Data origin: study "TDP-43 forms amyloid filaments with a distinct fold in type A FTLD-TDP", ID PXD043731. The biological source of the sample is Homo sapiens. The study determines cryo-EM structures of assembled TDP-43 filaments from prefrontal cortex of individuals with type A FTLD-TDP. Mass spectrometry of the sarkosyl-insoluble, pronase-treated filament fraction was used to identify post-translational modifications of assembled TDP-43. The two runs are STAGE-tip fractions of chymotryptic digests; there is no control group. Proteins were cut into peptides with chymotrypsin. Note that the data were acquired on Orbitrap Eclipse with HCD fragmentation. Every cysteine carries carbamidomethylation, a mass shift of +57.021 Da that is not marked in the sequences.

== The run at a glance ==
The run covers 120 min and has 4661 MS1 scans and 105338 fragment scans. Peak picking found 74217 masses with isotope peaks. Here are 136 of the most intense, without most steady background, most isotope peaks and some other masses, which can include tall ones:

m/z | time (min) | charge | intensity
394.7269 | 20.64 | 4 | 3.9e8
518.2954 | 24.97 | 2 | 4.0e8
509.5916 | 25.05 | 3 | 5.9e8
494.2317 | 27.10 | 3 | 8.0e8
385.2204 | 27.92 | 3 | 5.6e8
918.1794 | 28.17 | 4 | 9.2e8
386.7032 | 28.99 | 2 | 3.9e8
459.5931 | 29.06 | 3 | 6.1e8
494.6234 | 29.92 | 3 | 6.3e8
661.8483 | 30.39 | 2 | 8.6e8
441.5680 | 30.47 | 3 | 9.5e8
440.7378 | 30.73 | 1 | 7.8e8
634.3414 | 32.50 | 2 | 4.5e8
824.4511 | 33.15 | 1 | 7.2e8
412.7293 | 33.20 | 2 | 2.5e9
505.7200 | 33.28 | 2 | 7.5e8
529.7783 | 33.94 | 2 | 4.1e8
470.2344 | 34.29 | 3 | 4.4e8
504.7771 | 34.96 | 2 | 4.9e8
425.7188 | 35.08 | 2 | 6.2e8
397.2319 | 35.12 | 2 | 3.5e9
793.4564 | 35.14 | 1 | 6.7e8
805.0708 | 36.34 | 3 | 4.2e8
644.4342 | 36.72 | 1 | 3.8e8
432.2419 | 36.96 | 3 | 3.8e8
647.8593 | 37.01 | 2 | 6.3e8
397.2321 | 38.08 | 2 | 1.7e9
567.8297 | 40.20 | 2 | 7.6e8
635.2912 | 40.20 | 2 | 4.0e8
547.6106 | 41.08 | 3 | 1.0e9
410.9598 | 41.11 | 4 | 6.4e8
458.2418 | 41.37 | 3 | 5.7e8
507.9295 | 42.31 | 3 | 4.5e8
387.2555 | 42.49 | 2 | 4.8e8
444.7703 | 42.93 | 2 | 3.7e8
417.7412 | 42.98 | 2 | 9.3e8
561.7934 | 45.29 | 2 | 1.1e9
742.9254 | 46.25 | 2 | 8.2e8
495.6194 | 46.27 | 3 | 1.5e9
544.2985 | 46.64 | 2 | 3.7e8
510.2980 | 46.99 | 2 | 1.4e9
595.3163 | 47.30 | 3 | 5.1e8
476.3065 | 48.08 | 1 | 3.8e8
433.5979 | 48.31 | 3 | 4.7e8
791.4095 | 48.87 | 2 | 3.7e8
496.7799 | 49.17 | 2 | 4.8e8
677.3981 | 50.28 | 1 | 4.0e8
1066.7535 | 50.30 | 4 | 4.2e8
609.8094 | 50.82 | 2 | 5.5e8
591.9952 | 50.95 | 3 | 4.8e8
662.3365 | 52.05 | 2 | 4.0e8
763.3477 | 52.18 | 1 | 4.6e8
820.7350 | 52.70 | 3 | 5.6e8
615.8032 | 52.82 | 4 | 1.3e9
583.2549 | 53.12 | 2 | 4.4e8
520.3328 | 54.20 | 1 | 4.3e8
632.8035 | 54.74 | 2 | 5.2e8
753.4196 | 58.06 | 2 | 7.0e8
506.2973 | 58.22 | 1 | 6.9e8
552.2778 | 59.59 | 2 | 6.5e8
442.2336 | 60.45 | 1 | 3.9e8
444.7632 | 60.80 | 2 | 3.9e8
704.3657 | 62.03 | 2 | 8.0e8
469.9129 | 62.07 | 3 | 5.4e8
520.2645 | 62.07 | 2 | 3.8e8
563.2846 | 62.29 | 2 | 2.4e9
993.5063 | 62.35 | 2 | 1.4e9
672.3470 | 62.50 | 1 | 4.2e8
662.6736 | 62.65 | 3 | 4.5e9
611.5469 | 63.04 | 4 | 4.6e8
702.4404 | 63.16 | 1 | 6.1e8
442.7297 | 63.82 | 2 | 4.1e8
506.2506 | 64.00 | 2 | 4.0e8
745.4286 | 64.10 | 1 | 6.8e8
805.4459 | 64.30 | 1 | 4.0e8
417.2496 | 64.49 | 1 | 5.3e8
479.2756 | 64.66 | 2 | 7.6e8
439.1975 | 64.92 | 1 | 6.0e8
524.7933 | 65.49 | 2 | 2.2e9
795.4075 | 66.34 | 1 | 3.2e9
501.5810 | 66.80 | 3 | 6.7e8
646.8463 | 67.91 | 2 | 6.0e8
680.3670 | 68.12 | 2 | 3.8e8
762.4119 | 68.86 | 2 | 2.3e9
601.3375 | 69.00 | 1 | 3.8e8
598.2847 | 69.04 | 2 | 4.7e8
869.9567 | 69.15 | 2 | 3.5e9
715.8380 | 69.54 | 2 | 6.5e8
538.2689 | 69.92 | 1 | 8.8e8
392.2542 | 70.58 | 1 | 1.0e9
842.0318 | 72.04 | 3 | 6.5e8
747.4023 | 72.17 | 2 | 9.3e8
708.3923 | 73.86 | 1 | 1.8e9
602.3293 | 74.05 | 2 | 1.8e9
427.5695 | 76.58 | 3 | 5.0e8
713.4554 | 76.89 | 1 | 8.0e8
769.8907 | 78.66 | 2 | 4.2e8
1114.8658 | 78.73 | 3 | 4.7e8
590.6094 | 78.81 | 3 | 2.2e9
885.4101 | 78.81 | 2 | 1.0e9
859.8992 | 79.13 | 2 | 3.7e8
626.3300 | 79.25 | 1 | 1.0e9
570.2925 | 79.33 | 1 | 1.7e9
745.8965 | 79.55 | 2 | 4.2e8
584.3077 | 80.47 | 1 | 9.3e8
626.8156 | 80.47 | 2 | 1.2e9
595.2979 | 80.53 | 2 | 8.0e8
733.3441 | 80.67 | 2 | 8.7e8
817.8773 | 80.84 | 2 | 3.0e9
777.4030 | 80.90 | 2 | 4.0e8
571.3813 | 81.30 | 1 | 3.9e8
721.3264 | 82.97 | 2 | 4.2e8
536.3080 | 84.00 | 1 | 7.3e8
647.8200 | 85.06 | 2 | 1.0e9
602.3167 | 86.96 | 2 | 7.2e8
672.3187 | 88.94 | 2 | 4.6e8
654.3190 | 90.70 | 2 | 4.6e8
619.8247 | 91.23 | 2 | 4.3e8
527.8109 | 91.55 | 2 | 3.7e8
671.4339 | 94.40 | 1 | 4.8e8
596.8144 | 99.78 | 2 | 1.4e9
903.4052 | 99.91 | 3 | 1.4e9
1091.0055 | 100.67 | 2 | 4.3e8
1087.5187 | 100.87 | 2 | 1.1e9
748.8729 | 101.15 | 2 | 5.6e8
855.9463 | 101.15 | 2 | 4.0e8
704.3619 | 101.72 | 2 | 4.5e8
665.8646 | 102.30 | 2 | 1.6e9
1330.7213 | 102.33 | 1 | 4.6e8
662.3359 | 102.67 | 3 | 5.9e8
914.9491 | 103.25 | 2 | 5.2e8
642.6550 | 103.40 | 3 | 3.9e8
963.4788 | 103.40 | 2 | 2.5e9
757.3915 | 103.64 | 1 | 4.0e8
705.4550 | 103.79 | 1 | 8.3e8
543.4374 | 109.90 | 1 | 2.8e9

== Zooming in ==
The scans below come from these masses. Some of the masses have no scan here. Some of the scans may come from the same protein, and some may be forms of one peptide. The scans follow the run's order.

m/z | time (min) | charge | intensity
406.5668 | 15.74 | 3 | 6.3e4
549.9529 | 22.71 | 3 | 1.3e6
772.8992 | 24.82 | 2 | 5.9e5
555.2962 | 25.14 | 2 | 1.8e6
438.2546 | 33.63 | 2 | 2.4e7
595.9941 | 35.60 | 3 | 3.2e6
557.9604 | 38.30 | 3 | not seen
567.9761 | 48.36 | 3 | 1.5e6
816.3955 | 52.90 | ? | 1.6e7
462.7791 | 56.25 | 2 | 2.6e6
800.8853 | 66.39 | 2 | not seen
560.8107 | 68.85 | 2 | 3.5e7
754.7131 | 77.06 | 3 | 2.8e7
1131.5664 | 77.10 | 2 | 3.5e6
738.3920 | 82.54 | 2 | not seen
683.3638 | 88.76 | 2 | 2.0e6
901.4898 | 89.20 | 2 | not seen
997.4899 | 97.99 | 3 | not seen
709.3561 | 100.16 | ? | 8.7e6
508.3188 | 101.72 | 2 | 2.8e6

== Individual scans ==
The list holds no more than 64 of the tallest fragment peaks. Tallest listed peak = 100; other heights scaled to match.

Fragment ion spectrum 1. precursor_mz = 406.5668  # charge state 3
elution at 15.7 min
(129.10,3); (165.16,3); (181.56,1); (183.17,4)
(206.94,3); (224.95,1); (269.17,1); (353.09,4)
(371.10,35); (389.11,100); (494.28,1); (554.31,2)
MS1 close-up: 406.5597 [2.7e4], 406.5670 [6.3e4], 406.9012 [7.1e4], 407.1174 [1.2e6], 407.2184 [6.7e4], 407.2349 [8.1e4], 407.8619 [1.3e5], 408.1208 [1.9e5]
Peak identities: y5 = 554.31, b4 = 494.28
Putative IDs:
1. SLRHAVGPRPQ	60%
Protein: Protein kinase C epsilon type (PRKCE, Q02156), if the peptide is right

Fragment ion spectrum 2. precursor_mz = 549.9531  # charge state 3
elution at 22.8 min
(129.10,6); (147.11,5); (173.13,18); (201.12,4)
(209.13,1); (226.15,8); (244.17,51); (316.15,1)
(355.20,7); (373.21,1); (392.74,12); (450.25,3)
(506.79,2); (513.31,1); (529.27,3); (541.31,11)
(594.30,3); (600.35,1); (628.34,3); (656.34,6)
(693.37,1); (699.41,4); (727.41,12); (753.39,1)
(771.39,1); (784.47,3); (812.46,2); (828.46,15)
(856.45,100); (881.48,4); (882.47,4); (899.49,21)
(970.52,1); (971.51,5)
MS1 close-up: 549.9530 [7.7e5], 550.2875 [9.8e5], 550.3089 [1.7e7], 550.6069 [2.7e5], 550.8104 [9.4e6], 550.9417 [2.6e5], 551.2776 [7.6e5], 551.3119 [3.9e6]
Peak identities: y3 +QRF = 450.25, y5 +GS = 594.30, y6 +V = 693.37, b2 2+ +KK = 129.10
Putative IDs:
1. KKQETPDQVGSQRF	90%
Protein: Protein kinase C epsilon type (PRKCE, Q02156)

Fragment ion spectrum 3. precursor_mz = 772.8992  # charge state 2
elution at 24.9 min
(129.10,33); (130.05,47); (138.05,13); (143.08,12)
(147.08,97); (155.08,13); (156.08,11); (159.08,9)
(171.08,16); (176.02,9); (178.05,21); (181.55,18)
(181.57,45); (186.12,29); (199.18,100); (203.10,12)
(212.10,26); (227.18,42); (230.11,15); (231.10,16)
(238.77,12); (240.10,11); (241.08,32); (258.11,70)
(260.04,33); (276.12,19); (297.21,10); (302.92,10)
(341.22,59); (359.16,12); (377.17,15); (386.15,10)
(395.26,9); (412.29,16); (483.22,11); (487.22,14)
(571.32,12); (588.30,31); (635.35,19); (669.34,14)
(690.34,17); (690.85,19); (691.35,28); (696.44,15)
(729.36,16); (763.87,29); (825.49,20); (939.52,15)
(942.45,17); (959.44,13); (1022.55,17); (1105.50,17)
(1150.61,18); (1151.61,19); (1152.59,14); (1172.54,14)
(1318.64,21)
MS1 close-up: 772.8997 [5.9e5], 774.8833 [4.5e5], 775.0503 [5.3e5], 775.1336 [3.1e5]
Peak identities: y1 +Q = 147.08, y2 +E = 276.12, y3 +T = 377.17, y9 = 1105.50, y11 +NV = 1318.64, b2 +LI = 227.18, b3 +N = 341.22, b6 +VKQ = 696.44, b7 +E = 825.49, b8 +N = 939.52, b11 2+ +TQT = 635.35, y1-NH3 = 130.05, y2-H2O = 258.11, y3-H2O = 359.16, y4-H2O = 487.22, b9-H2O = 1022.55, b10-H2O = 1150.61, b10-NH3 = 1151.61, b12-H2O 2+ = 690.85, b12-NH3 2+ = 691.35, a2 = 199.18, internal-TE-CO = 203.10, internal-TQ-H2O = 212.10, internal-TQ = 230.11, internal-TE = 231.10
Putative IDs:
1. LINVKQENTQTEQ	99%
Protein: Kinesin-1 heavy chain (KIF5B, P33176)

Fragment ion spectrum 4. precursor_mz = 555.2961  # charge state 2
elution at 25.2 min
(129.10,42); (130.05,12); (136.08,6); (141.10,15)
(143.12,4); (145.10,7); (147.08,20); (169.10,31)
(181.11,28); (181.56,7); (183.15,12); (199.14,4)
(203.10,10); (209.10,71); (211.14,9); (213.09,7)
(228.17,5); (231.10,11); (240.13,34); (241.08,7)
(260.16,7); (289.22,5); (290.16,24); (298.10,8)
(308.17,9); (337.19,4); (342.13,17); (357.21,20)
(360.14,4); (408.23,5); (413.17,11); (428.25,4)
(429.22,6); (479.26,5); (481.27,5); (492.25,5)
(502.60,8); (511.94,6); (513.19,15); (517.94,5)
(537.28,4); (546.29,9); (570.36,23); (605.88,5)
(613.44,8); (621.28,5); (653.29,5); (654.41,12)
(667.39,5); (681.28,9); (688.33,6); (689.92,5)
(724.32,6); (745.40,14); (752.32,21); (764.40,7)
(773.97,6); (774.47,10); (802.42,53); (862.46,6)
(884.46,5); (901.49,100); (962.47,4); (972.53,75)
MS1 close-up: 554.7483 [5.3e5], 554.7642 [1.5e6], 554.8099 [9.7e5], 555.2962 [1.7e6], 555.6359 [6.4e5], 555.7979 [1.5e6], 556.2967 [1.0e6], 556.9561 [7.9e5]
Peak identities: y6 = 745.40, y7 +G = 802.42, y8 +V = 901.49, y9 +A = 972.53, b2 +HA = 209.10, b3 +V = 308.17, y8-NH3 = 884.46, b3-H2O = 290.16, a2 = 181.11, parent-H2O 2+ = 546.29
Putative IDs:
1. HAVGPRPQTF	99%
Protein: Protein kinase C epsilon type (PRKCE, Q02156)

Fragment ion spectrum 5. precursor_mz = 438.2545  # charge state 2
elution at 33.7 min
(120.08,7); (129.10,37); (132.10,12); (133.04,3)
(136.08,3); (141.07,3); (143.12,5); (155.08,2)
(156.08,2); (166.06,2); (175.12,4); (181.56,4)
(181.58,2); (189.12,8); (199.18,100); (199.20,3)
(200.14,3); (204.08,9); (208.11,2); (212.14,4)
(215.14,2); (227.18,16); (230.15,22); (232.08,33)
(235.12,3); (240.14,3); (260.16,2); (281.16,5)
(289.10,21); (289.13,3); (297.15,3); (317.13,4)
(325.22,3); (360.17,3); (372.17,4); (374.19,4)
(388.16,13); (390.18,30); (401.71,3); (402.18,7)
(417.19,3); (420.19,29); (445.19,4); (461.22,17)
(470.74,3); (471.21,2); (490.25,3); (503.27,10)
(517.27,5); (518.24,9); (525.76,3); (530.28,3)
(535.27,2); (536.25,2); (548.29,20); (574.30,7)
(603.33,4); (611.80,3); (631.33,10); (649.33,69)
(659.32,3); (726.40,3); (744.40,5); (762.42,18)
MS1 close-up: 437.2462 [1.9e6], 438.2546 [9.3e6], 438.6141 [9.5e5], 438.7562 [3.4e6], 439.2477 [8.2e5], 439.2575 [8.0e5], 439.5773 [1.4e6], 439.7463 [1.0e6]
Peak identities: y1 +L = 132.10, y2 +G = 189.12, y3 +A = 260.16, y4 +C = 420.19, y5 +K = 548.29, y6 +T = 649.33, y7 +I = 762.42, b2 +II = 227.18, y4-H2O = 402.18, y6-H2O = 631.33, b7-H2O = 726.40, a2 = 199.18, internal-CA-CO = 204.08, internal-TK-H2O = 212.14, internal-IT = 215.14, internal-TK = 230.15, internal-CA = 232.08, internal-CAG = 289.10, internal-KCA = 360.17, internal-TKC-H2O = 372.17, internal-TKC = 390.18, internal-KCAG = 417.19, internal-TKCA = 461.22, internal-ITKC = 503.27, imm(C(cam)) = 133.04
Putative IDs:
1. IITKCAGL	98%
Protein: Protein kinase C epsilon type (PRKCE, Q02156)

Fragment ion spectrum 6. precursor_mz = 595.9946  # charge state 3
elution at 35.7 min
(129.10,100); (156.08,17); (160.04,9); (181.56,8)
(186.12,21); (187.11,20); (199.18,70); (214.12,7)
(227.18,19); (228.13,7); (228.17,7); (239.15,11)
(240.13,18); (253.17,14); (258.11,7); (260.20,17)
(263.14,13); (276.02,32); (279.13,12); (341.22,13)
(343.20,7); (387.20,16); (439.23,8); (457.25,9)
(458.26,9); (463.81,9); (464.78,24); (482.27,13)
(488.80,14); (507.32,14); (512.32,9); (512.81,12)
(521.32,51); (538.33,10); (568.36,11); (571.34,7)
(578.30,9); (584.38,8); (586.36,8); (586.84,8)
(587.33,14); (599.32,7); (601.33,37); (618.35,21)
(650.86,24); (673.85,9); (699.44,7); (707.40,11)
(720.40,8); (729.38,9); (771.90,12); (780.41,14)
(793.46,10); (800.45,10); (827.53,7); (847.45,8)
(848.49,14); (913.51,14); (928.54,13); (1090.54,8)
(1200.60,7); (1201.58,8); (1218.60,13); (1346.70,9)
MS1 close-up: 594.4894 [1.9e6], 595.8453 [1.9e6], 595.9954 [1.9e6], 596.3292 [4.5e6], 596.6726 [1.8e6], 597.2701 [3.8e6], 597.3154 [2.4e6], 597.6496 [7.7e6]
Relative to scan 3, the neutral mass is about 241.18 Da heavier. Recurring here: that scan's b2 and b3. Moved by the same mass: scan 3's y3 to 618.35 (y5 here), y9 to 1346.70 (y11 here).
Peak identities: y2 +KL = 260.20, y5 +TEQ = 618.35, y7 +TQ = 847.45, y9 +EN = 1090.54, y10 +Q = 1218.60, y11 +K = 1346.70, y11 2+ = 673.85, y13 2+ +NV = 780.41, b2 +LI = 227.18, b3 +N = 341.22, y6-NH3 = 729.38, y10-H2O = 1200.60, y10-NH3 = 1201.58, y13-NH3 2+ = 771.90, a2 = 199.18
Putative IDs:
1. LINVKQENTQTEQKL	99%
Protein: Kinesin-1 heavy chain (KIF5B, P33176)

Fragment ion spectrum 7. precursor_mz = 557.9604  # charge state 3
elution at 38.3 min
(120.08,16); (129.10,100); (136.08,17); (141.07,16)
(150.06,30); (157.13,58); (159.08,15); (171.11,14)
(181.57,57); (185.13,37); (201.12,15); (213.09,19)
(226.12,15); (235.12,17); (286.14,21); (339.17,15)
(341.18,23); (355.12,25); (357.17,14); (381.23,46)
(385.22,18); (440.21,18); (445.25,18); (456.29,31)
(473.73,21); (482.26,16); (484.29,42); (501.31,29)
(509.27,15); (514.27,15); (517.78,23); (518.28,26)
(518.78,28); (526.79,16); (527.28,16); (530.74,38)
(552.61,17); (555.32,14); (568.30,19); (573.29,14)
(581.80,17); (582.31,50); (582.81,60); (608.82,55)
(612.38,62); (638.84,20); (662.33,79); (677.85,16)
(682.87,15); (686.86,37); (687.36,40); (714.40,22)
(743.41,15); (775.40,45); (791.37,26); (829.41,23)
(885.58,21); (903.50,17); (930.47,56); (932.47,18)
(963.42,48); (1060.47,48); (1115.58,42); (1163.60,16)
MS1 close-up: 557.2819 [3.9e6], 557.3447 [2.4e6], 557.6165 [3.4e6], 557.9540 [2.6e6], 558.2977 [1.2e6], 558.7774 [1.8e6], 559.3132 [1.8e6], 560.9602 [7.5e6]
Peak identities: y6 = 662.33, y7 +I = 775.40, y8 +K = 903.50, y10 +PD = 1115.58, y11 2+ +T = 608.82, y13 2+ +GV = 686.86, y14 2+ +L = 743.41, b4 = 357.17, y13-H2O 2+ = 677.85, b4-H2O = 339.17, a2 = 159.08, y13 2+ isotope = 687.36
Putative IDs:
1. ADLGVTPDKITNSGQR	99%
Protein: Protein kinase C epsilon type (PRKCE, Q02156)

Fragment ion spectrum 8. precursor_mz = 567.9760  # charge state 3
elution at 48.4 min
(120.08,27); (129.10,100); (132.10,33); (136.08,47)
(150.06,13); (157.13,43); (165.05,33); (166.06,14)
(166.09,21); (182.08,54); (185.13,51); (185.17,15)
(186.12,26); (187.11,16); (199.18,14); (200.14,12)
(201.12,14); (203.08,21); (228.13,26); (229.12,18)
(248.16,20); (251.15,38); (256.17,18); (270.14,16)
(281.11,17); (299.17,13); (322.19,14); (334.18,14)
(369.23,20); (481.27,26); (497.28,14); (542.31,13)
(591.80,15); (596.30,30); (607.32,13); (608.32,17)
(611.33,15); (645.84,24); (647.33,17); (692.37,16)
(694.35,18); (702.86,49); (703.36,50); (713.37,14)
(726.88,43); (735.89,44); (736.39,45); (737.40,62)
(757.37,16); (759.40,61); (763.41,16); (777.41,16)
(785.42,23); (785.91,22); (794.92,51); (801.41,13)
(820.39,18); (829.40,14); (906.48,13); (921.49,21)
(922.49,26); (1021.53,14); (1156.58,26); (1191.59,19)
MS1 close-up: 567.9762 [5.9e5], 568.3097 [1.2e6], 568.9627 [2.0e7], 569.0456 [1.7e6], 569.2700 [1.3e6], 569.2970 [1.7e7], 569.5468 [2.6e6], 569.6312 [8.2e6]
Peak identities: y2 +TK = 248.16, y9 2+ = 481.27, y11 +DD = 1191.59, y11 2+ = 596.30, y12 2+ +V = 645.84, y13 2+ +N = 702.86, y14 2+ +L = 759.40, y15 2+ +A = 794.92, b2 +IA = 185.13, b13 2+ = 692.37, y1-H2O = 129.10, y13-NH3 2+ = 694.35, y15-H2O 2+ = 785.91, a2 = 157.13, internal-ALN = 299.17, y13 2+ isotope = 703.36
Putative IDs:
1. IALNVDDSRIGQTATK	99%
Protein: Protein kinase C epsilon type (PRKCE, Q02156)

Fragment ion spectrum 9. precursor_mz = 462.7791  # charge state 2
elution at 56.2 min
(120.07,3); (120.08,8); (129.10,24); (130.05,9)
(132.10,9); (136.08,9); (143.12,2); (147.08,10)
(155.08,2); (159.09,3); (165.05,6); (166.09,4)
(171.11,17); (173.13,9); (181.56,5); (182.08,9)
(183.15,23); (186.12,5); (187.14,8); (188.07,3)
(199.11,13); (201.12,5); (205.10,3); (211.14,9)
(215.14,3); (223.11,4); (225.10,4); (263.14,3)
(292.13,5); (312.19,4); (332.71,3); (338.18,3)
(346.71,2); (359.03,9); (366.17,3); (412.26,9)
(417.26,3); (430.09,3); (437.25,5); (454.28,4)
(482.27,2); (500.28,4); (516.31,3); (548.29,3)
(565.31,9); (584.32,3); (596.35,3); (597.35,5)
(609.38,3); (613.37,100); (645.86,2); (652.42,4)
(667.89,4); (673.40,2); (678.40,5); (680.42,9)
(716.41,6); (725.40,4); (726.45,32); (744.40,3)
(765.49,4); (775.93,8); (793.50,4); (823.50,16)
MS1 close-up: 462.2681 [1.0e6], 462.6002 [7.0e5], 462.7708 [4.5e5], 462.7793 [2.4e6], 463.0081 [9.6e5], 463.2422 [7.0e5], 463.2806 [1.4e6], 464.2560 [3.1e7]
Peak identities: y1 +L = 132.10, y4 +REV = 516.31, y5 +P = 613.37, y6 +L = 726.45, y7 +P = 823.50, y7 2+ = 412.26, b2 +TP = 199.11, b3 +L = 312.19, y5-NH3 = 596.35, a2 = 171.11, internal-PL-CO = 183.15, internal-PL = 211.14, internal-PREV = 482.27
Putative IDs:
1. TPLPREVL	98%
Protein: Mitochondrial outer membrane protein SLC25A46 (SLC25A46, Q96AG3)

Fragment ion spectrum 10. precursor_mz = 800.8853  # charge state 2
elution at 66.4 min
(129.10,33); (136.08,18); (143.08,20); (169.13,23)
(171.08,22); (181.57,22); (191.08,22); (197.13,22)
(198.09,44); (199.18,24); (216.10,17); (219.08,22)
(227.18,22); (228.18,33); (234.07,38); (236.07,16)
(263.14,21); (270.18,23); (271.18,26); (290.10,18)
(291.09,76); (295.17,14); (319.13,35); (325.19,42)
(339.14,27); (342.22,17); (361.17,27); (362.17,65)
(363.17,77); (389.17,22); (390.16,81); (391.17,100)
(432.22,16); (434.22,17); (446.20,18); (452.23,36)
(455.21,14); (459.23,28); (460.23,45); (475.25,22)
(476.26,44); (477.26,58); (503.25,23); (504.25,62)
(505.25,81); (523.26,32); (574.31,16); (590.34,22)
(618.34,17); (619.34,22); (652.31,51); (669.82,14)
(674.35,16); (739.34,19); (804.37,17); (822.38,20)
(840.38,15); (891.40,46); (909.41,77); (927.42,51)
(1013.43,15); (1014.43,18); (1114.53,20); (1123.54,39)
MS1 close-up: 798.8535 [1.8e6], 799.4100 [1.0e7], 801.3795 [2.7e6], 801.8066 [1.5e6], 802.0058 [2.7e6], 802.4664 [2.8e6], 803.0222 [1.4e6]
Peak identities: y2 +ML = 263.14, y6 = 674.35, b3 +NSH = 339.14, b4 +L = 452.23, b5 +A = 523.26, b6 +E = 652.31, b7 +S = 739.34, b8 +T = 840.38, b9 +S = 927.42, b11 +PV = 1123.54, b13 2+ +QS = 669.82, b4-H2O = 434.22, b5-H2O = 505.25, b8-H2O = 822.38, b9-H2O = 909.41, b9-H2O 2+ = 455.21, internal-PVQ = 325.19, internal-AEST = 389.17, internal-VQSM = 446.20
Putative IDs:
1. NSHLAESTSPVQSML	99%
Protein: Mitochondrial outer membrane protein SLC25A46 (SLC25A46, Q96AG3)

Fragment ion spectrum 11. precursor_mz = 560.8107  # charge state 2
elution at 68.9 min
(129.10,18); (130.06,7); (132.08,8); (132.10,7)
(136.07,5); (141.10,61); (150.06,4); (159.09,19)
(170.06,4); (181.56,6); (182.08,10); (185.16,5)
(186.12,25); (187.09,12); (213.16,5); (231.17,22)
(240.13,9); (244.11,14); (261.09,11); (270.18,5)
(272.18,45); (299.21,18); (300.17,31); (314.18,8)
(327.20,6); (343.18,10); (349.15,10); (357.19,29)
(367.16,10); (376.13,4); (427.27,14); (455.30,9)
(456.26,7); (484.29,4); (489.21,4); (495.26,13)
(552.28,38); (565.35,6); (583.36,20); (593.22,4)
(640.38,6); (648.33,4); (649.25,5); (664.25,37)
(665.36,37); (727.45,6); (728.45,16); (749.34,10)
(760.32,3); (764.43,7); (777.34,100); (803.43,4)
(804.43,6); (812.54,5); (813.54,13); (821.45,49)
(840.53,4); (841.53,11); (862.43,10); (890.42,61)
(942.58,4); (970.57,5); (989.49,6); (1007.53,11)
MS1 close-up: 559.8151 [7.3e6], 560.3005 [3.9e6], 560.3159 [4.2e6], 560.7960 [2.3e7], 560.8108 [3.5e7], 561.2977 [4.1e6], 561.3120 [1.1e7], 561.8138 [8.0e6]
Peak identities: y1 +Y = 182.08, y3 +QG = 367.16, y4 +K = 495.26, y5 +G = 552.28, y6 +I = 665.36, y7 +V = 764.43, y8 +G = 821.45, y9 +W = 1007.53, b2 +IW = 300.17, b3 +G = 357.19, b4 +V = 456.26, y3-H2O = 349.15, y6-NH3 = 648.33, y8-NH3 = 804.43, a2 = 272.18, internal-GVI = 270.18, internal-IGK = 299.21, internal-GKQ = 314.18, internal-GVIG = 327.20, internal-WGV = 343.18, internal-IGKQ = 427.27, imm(Y) = 136.07, imm(W) = 159.09
Putative IDs:
1. IWGVIGKQGY	99%
Protein: Protein kinase C epsilon type (PRKCE, Q02156)

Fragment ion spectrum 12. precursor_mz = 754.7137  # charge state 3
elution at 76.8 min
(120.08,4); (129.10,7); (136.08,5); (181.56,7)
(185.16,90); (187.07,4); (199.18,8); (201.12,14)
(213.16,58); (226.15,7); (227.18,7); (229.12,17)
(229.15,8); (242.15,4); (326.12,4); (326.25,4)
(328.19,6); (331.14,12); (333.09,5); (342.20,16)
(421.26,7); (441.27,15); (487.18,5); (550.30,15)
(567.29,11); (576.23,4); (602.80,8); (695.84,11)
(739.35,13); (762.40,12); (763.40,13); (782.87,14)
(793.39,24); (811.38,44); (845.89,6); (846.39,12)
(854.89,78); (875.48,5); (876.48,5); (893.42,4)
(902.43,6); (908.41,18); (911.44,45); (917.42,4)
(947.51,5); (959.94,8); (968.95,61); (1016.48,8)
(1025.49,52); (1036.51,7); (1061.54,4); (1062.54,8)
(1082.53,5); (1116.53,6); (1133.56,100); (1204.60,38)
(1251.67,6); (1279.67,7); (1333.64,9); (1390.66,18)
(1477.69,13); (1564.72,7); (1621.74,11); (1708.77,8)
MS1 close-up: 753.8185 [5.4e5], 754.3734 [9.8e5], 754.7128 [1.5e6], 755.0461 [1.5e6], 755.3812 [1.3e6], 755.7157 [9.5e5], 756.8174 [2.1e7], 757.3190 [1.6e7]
Peak identities: y3 +RVF = 421.26, y4 +E = 550.30, y6 +NE = 793.39, y7 +D = 908.41, y8 +K = 1036.51, y9 +P = 1133.56, y9 2+ = 567.29, y10 +A = 1204.60, y10 2+ = 602.80, y11 +E = 1333.64, y12 +G = 1390.66, y12 2+ = 695.84, y13 +S = 1477.69, y13 2+ = 739.35, y14 +S = 1564.72, y14 2+ = 782.87, y15 +G = 1621.74, y15 2+ = 811.38, y16 +S = 1708.77, y16 2+ = 854.89, y17 2+ +L = 911.44, y18 2+ +D = 968.95, y19 2+ +I = 1025.49, b2 +VI = 213.16, b3 +I = 326.25, b4 +D = 441.27, y9-NH3 = 1116.53, y16-H2O 2+ = 845.89, y17-H2O 2+ = 902.43, y18-H2O 2+ = 959.94, y19-H2O 2+ = 1016.48, a2 = 185.16, internal-GE = 187.07, internal-II-CO = 199.18, internal-LS = 201.12, internal-PK = 226.15, internal-II = 227.18, internal-ID = 229.12, internal-IID = 342.20, imm(F) = 120.08, y16-H2O 2+ isotope = 846.39
Putative IDs:
1. VIIDLSGSSGEAPKDNEERVF	99%
Protein: Protein kinase C epsilon type (PRKCE, Q02156)

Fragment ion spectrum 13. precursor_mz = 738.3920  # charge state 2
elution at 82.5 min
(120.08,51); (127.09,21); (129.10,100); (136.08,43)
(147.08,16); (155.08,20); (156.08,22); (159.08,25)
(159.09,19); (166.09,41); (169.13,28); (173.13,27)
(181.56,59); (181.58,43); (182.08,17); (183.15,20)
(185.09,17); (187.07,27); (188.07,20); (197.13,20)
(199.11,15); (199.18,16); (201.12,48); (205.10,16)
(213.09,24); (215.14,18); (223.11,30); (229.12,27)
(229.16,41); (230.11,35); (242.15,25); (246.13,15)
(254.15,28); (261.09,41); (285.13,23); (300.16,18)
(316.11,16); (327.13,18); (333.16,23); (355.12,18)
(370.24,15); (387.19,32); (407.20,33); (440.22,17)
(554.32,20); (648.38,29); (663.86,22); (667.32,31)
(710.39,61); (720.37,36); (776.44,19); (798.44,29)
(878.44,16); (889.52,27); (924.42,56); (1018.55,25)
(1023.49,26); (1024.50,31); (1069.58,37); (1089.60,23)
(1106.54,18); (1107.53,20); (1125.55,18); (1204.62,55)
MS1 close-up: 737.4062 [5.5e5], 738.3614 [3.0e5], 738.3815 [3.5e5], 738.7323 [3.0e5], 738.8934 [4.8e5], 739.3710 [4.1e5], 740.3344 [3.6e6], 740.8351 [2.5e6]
Peak identities: y3 +KEM = 407.20, y5 +KL = 648.38, y6 +Q = 776.44, y7 +L = 889.52, y8 +E = 1018.55, y9 +A = 1089.60, y10 +D = 1204.62, b2 +AS = 159.08, b4 +ID = 387.19, b10 = 1069.58, b12 2+ +KE = 663.86, y2-H2O = 261.09, b3-H2O = 254.15, b5-H2O = 440.22, internal-IDA = 300.16, internal-DAE = 316.11, internal-LQK = 370.24
Putative IDs:
1. ASIDAELQKLKEM	99%
Protein: Kinesin-1 heavy chain (KIF5B, P33176)

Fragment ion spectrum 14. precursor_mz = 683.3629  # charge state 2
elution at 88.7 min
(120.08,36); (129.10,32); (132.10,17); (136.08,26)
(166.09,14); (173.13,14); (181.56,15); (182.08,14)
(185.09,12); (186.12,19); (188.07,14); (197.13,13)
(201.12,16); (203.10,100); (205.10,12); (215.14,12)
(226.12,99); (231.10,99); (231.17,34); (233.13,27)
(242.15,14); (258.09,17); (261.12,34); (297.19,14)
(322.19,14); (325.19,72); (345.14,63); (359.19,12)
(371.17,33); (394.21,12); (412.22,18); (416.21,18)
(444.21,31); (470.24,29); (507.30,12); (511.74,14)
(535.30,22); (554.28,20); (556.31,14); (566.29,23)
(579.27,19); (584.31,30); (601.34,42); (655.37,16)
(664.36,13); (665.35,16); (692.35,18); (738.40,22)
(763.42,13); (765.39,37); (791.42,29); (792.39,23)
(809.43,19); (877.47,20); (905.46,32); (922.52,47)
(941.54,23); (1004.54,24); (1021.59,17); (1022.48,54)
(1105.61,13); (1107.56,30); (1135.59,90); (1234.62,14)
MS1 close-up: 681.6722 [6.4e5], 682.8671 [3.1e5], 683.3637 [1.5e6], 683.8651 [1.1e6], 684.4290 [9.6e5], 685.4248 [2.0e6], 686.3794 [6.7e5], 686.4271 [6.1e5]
Peak identities: y1 +L = 132.10, y2 +V = 231.17, y5 +PCI = 601.34, y6 +H = 738.40, y7 +A = 809.43, y8 +L = 922.52, y9 +V = 1021.59, b2 +TE = 231.10, b3 +N = 345.14, b4 +V = 444.21, b7 +LAH = 765.39, b9 +PC = 1022.48, b9 2+ = 511.74, b11 +IV = 1234.62, a2 = 203.10, a4 = 416.21, internal-LAH = 322.19, internal-PCI = 371.17, internal-PCIV = 470.24
Putative IDs:
1. TENVLAHPCIVL	99%
Protein: Mitochondrial outer membrane protein SLC25A46 (SLC25A46, Q96AG3)

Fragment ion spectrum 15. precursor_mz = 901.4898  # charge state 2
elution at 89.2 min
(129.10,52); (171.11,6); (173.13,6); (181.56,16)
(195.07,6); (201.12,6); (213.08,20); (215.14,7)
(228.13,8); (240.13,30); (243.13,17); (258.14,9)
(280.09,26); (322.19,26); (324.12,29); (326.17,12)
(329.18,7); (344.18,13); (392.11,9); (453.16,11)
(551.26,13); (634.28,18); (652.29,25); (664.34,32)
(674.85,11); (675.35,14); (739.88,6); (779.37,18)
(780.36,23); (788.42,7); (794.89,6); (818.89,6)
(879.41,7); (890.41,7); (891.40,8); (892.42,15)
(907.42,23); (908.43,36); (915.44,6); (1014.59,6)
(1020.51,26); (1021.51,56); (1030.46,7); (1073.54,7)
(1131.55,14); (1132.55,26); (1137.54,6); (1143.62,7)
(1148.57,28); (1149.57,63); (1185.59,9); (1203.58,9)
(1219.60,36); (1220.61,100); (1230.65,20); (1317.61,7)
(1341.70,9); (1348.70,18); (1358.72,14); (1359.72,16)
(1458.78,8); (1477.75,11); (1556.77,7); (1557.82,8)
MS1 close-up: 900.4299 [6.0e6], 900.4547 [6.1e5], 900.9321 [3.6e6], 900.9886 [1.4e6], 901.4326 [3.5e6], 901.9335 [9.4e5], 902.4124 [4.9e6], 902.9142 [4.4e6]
Peak identities: y7 = 788.42, y9 +II = 1014.59, y10 +E = 1143.62, y11 +S = 1230.65, y12 +Q = 1358.72, b2 +IE = 243.13, b3 +T = 344.18, b14 = 1556.77, y12-NH3 = 1341.70, b3-H2O = 326.17, a2 = 215.14, y12 isotope = 1359.72
Putative IDs:
1. IETVQSEIIRDNTGIL isolated at M+1	90%
Protein: Mitochondrial outer membrane protein SLC25A46 (SLC25A46, Q96AG3)

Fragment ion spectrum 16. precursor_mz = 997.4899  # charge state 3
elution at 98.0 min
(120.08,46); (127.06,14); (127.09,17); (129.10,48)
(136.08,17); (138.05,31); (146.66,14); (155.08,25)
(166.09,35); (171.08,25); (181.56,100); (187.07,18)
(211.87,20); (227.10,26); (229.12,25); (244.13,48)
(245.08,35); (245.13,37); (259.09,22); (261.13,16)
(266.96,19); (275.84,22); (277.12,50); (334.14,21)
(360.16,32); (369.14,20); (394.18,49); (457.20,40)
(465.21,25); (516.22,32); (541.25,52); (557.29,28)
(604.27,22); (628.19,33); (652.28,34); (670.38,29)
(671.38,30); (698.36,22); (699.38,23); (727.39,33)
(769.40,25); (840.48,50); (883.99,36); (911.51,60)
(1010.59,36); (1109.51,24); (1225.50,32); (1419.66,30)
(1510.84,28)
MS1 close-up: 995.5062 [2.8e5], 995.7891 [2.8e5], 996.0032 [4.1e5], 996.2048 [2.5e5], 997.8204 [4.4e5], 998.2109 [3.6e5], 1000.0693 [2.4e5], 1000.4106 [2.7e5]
Peak identities: y1 +F = 166.09, y5 = 652.28, b2 +KD = 244.13, b5 +LAE = 557.29, b6 +I = 670.38, b7 +G = 727.39, b8 +I = 840.48, b9 +A = 911.51, b10 +V = 1010.59, y2-H2O = 277.12, b2-NH3 = 227.10, internal-MID = 360.16, imm(F) = 120.08, b6 isotope = 671.38
Putative IDs:
1. KDLAEIGIAVGNNDVKQPEGTGMIDEEF isolated at M+1	90%
Protein: Kinesin-1 heavy chain (KIF5B, P33176)

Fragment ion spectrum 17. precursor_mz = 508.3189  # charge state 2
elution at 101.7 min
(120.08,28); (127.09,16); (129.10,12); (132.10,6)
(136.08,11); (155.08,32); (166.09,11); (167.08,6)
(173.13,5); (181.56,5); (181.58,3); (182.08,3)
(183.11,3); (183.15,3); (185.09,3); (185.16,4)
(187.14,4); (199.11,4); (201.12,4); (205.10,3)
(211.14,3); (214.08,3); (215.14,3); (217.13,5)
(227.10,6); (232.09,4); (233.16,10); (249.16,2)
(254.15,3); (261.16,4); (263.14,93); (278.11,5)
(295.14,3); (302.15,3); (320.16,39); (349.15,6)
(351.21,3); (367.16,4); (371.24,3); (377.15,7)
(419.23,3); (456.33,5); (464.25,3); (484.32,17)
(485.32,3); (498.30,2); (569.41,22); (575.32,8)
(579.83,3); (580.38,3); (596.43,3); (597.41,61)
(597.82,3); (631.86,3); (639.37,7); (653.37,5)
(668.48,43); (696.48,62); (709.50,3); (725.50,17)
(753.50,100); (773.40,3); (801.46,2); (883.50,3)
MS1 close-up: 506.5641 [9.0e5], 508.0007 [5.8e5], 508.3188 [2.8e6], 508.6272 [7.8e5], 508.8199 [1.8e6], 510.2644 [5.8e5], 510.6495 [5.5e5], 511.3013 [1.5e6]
Peak identities: y1 +F = 166.09, y2 +P = 263.14, y3 +G = 320.16, y4 +V = 419.23, b3 +RLT = 371.24, b4 +I = 484.32, b5 +I = 597.41, b6 +V = 696.48, b7 +G = 753.50, y3-H2O = 302.15, b5-NH3 = 580.38, a4 = 456.33, a5 = 569.41, a6 = 668.48, a7 = 725.50, internal-GP-CO = 127.09, internal-GP = 155.08, internal-LT-CO = 187.14, internal-LT = 215.14, internal-VGP = 254.15, imm(F) = 120.08
Putative IDs:
1. RLTIIVGPF	99%
Protein: EGF-containing fibulin-like extracellular matrix protein 1 (EFEMP1, Q12805)

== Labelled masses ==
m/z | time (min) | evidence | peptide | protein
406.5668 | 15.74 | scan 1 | SLRHAVGPRPQ (uncertain) | PRKCE, if the peptide is right
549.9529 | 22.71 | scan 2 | KKQETPDQVGSQRF | PRKCE
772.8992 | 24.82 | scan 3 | LINVKQENTQTEQ | KIF5B
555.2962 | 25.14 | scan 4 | HAVGPRPQTF | PRKCE
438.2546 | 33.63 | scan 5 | IITKCAGL | PRKCE
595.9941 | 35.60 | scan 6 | LINVKQENTQTEQKL | KIF5B
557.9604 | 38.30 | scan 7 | ADLGVTPDKITNSGQR | PRKCE
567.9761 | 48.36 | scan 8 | IALNVDDSRIGQTATK | PRKCE
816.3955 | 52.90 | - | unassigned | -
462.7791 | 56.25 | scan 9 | TPLPREVL | SLC25A46
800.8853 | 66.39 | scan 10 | NSHLAESTSPVQSML | SLC25A46
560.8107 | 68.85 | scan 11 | IWGVIGKQGY | PRKCE
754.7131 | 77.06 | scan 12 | VIIDLSGSSGEAPKDNEERVF | PRKCE
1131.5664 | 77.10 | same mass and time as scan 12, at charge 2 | VIIDLSGSSGEAPKDNEERVF | PRKCE
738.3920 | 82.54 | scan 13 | ASIDAELQKLKEM | KIF5B
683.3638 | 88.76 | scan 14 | TENVLAHPCIVL | SLC25A46
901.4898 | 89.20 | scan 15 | IETVQSEIIRDNTGIL isolated at M+1 | SLC25A46
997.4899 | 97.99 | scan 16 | KDLAEIGIAVGNNDVKQPEGTGMIDEEF isolated at M+1 | KIF5B
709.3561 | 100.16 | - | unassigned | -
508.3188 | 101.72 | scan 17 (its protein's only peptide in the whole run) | RLTIIVGPF | EFEMP1 (rests on one peptide)

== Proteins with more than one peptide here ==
- Scans 2, 4, 5, 7, 8, 11 and 12: 7 peptides of Protein kinase C epsilon type (PRKCE, Q02156). These scans cover residues 27-36, 42-57, 127-147, 190-199, 216-237 and 304-319 of its 737 residues. Scan 1 may belong here too.
- Scans 3, 6, 13 and 16: 4 peptides of Kinesin-1 heavy chain (KIF5B, P33176). These scans cover residues 209-223, 531-543 and 560-587 of its 963 residues.
- Scans 9, 10, 14 and 15: 4 peptides of Mitochondrial outer membrane protein SLC25A46 (SLC25A46, Q96AG3). These scans cover residues 112-123, 184-191, 222-237 and 296-310 of its 418 residues.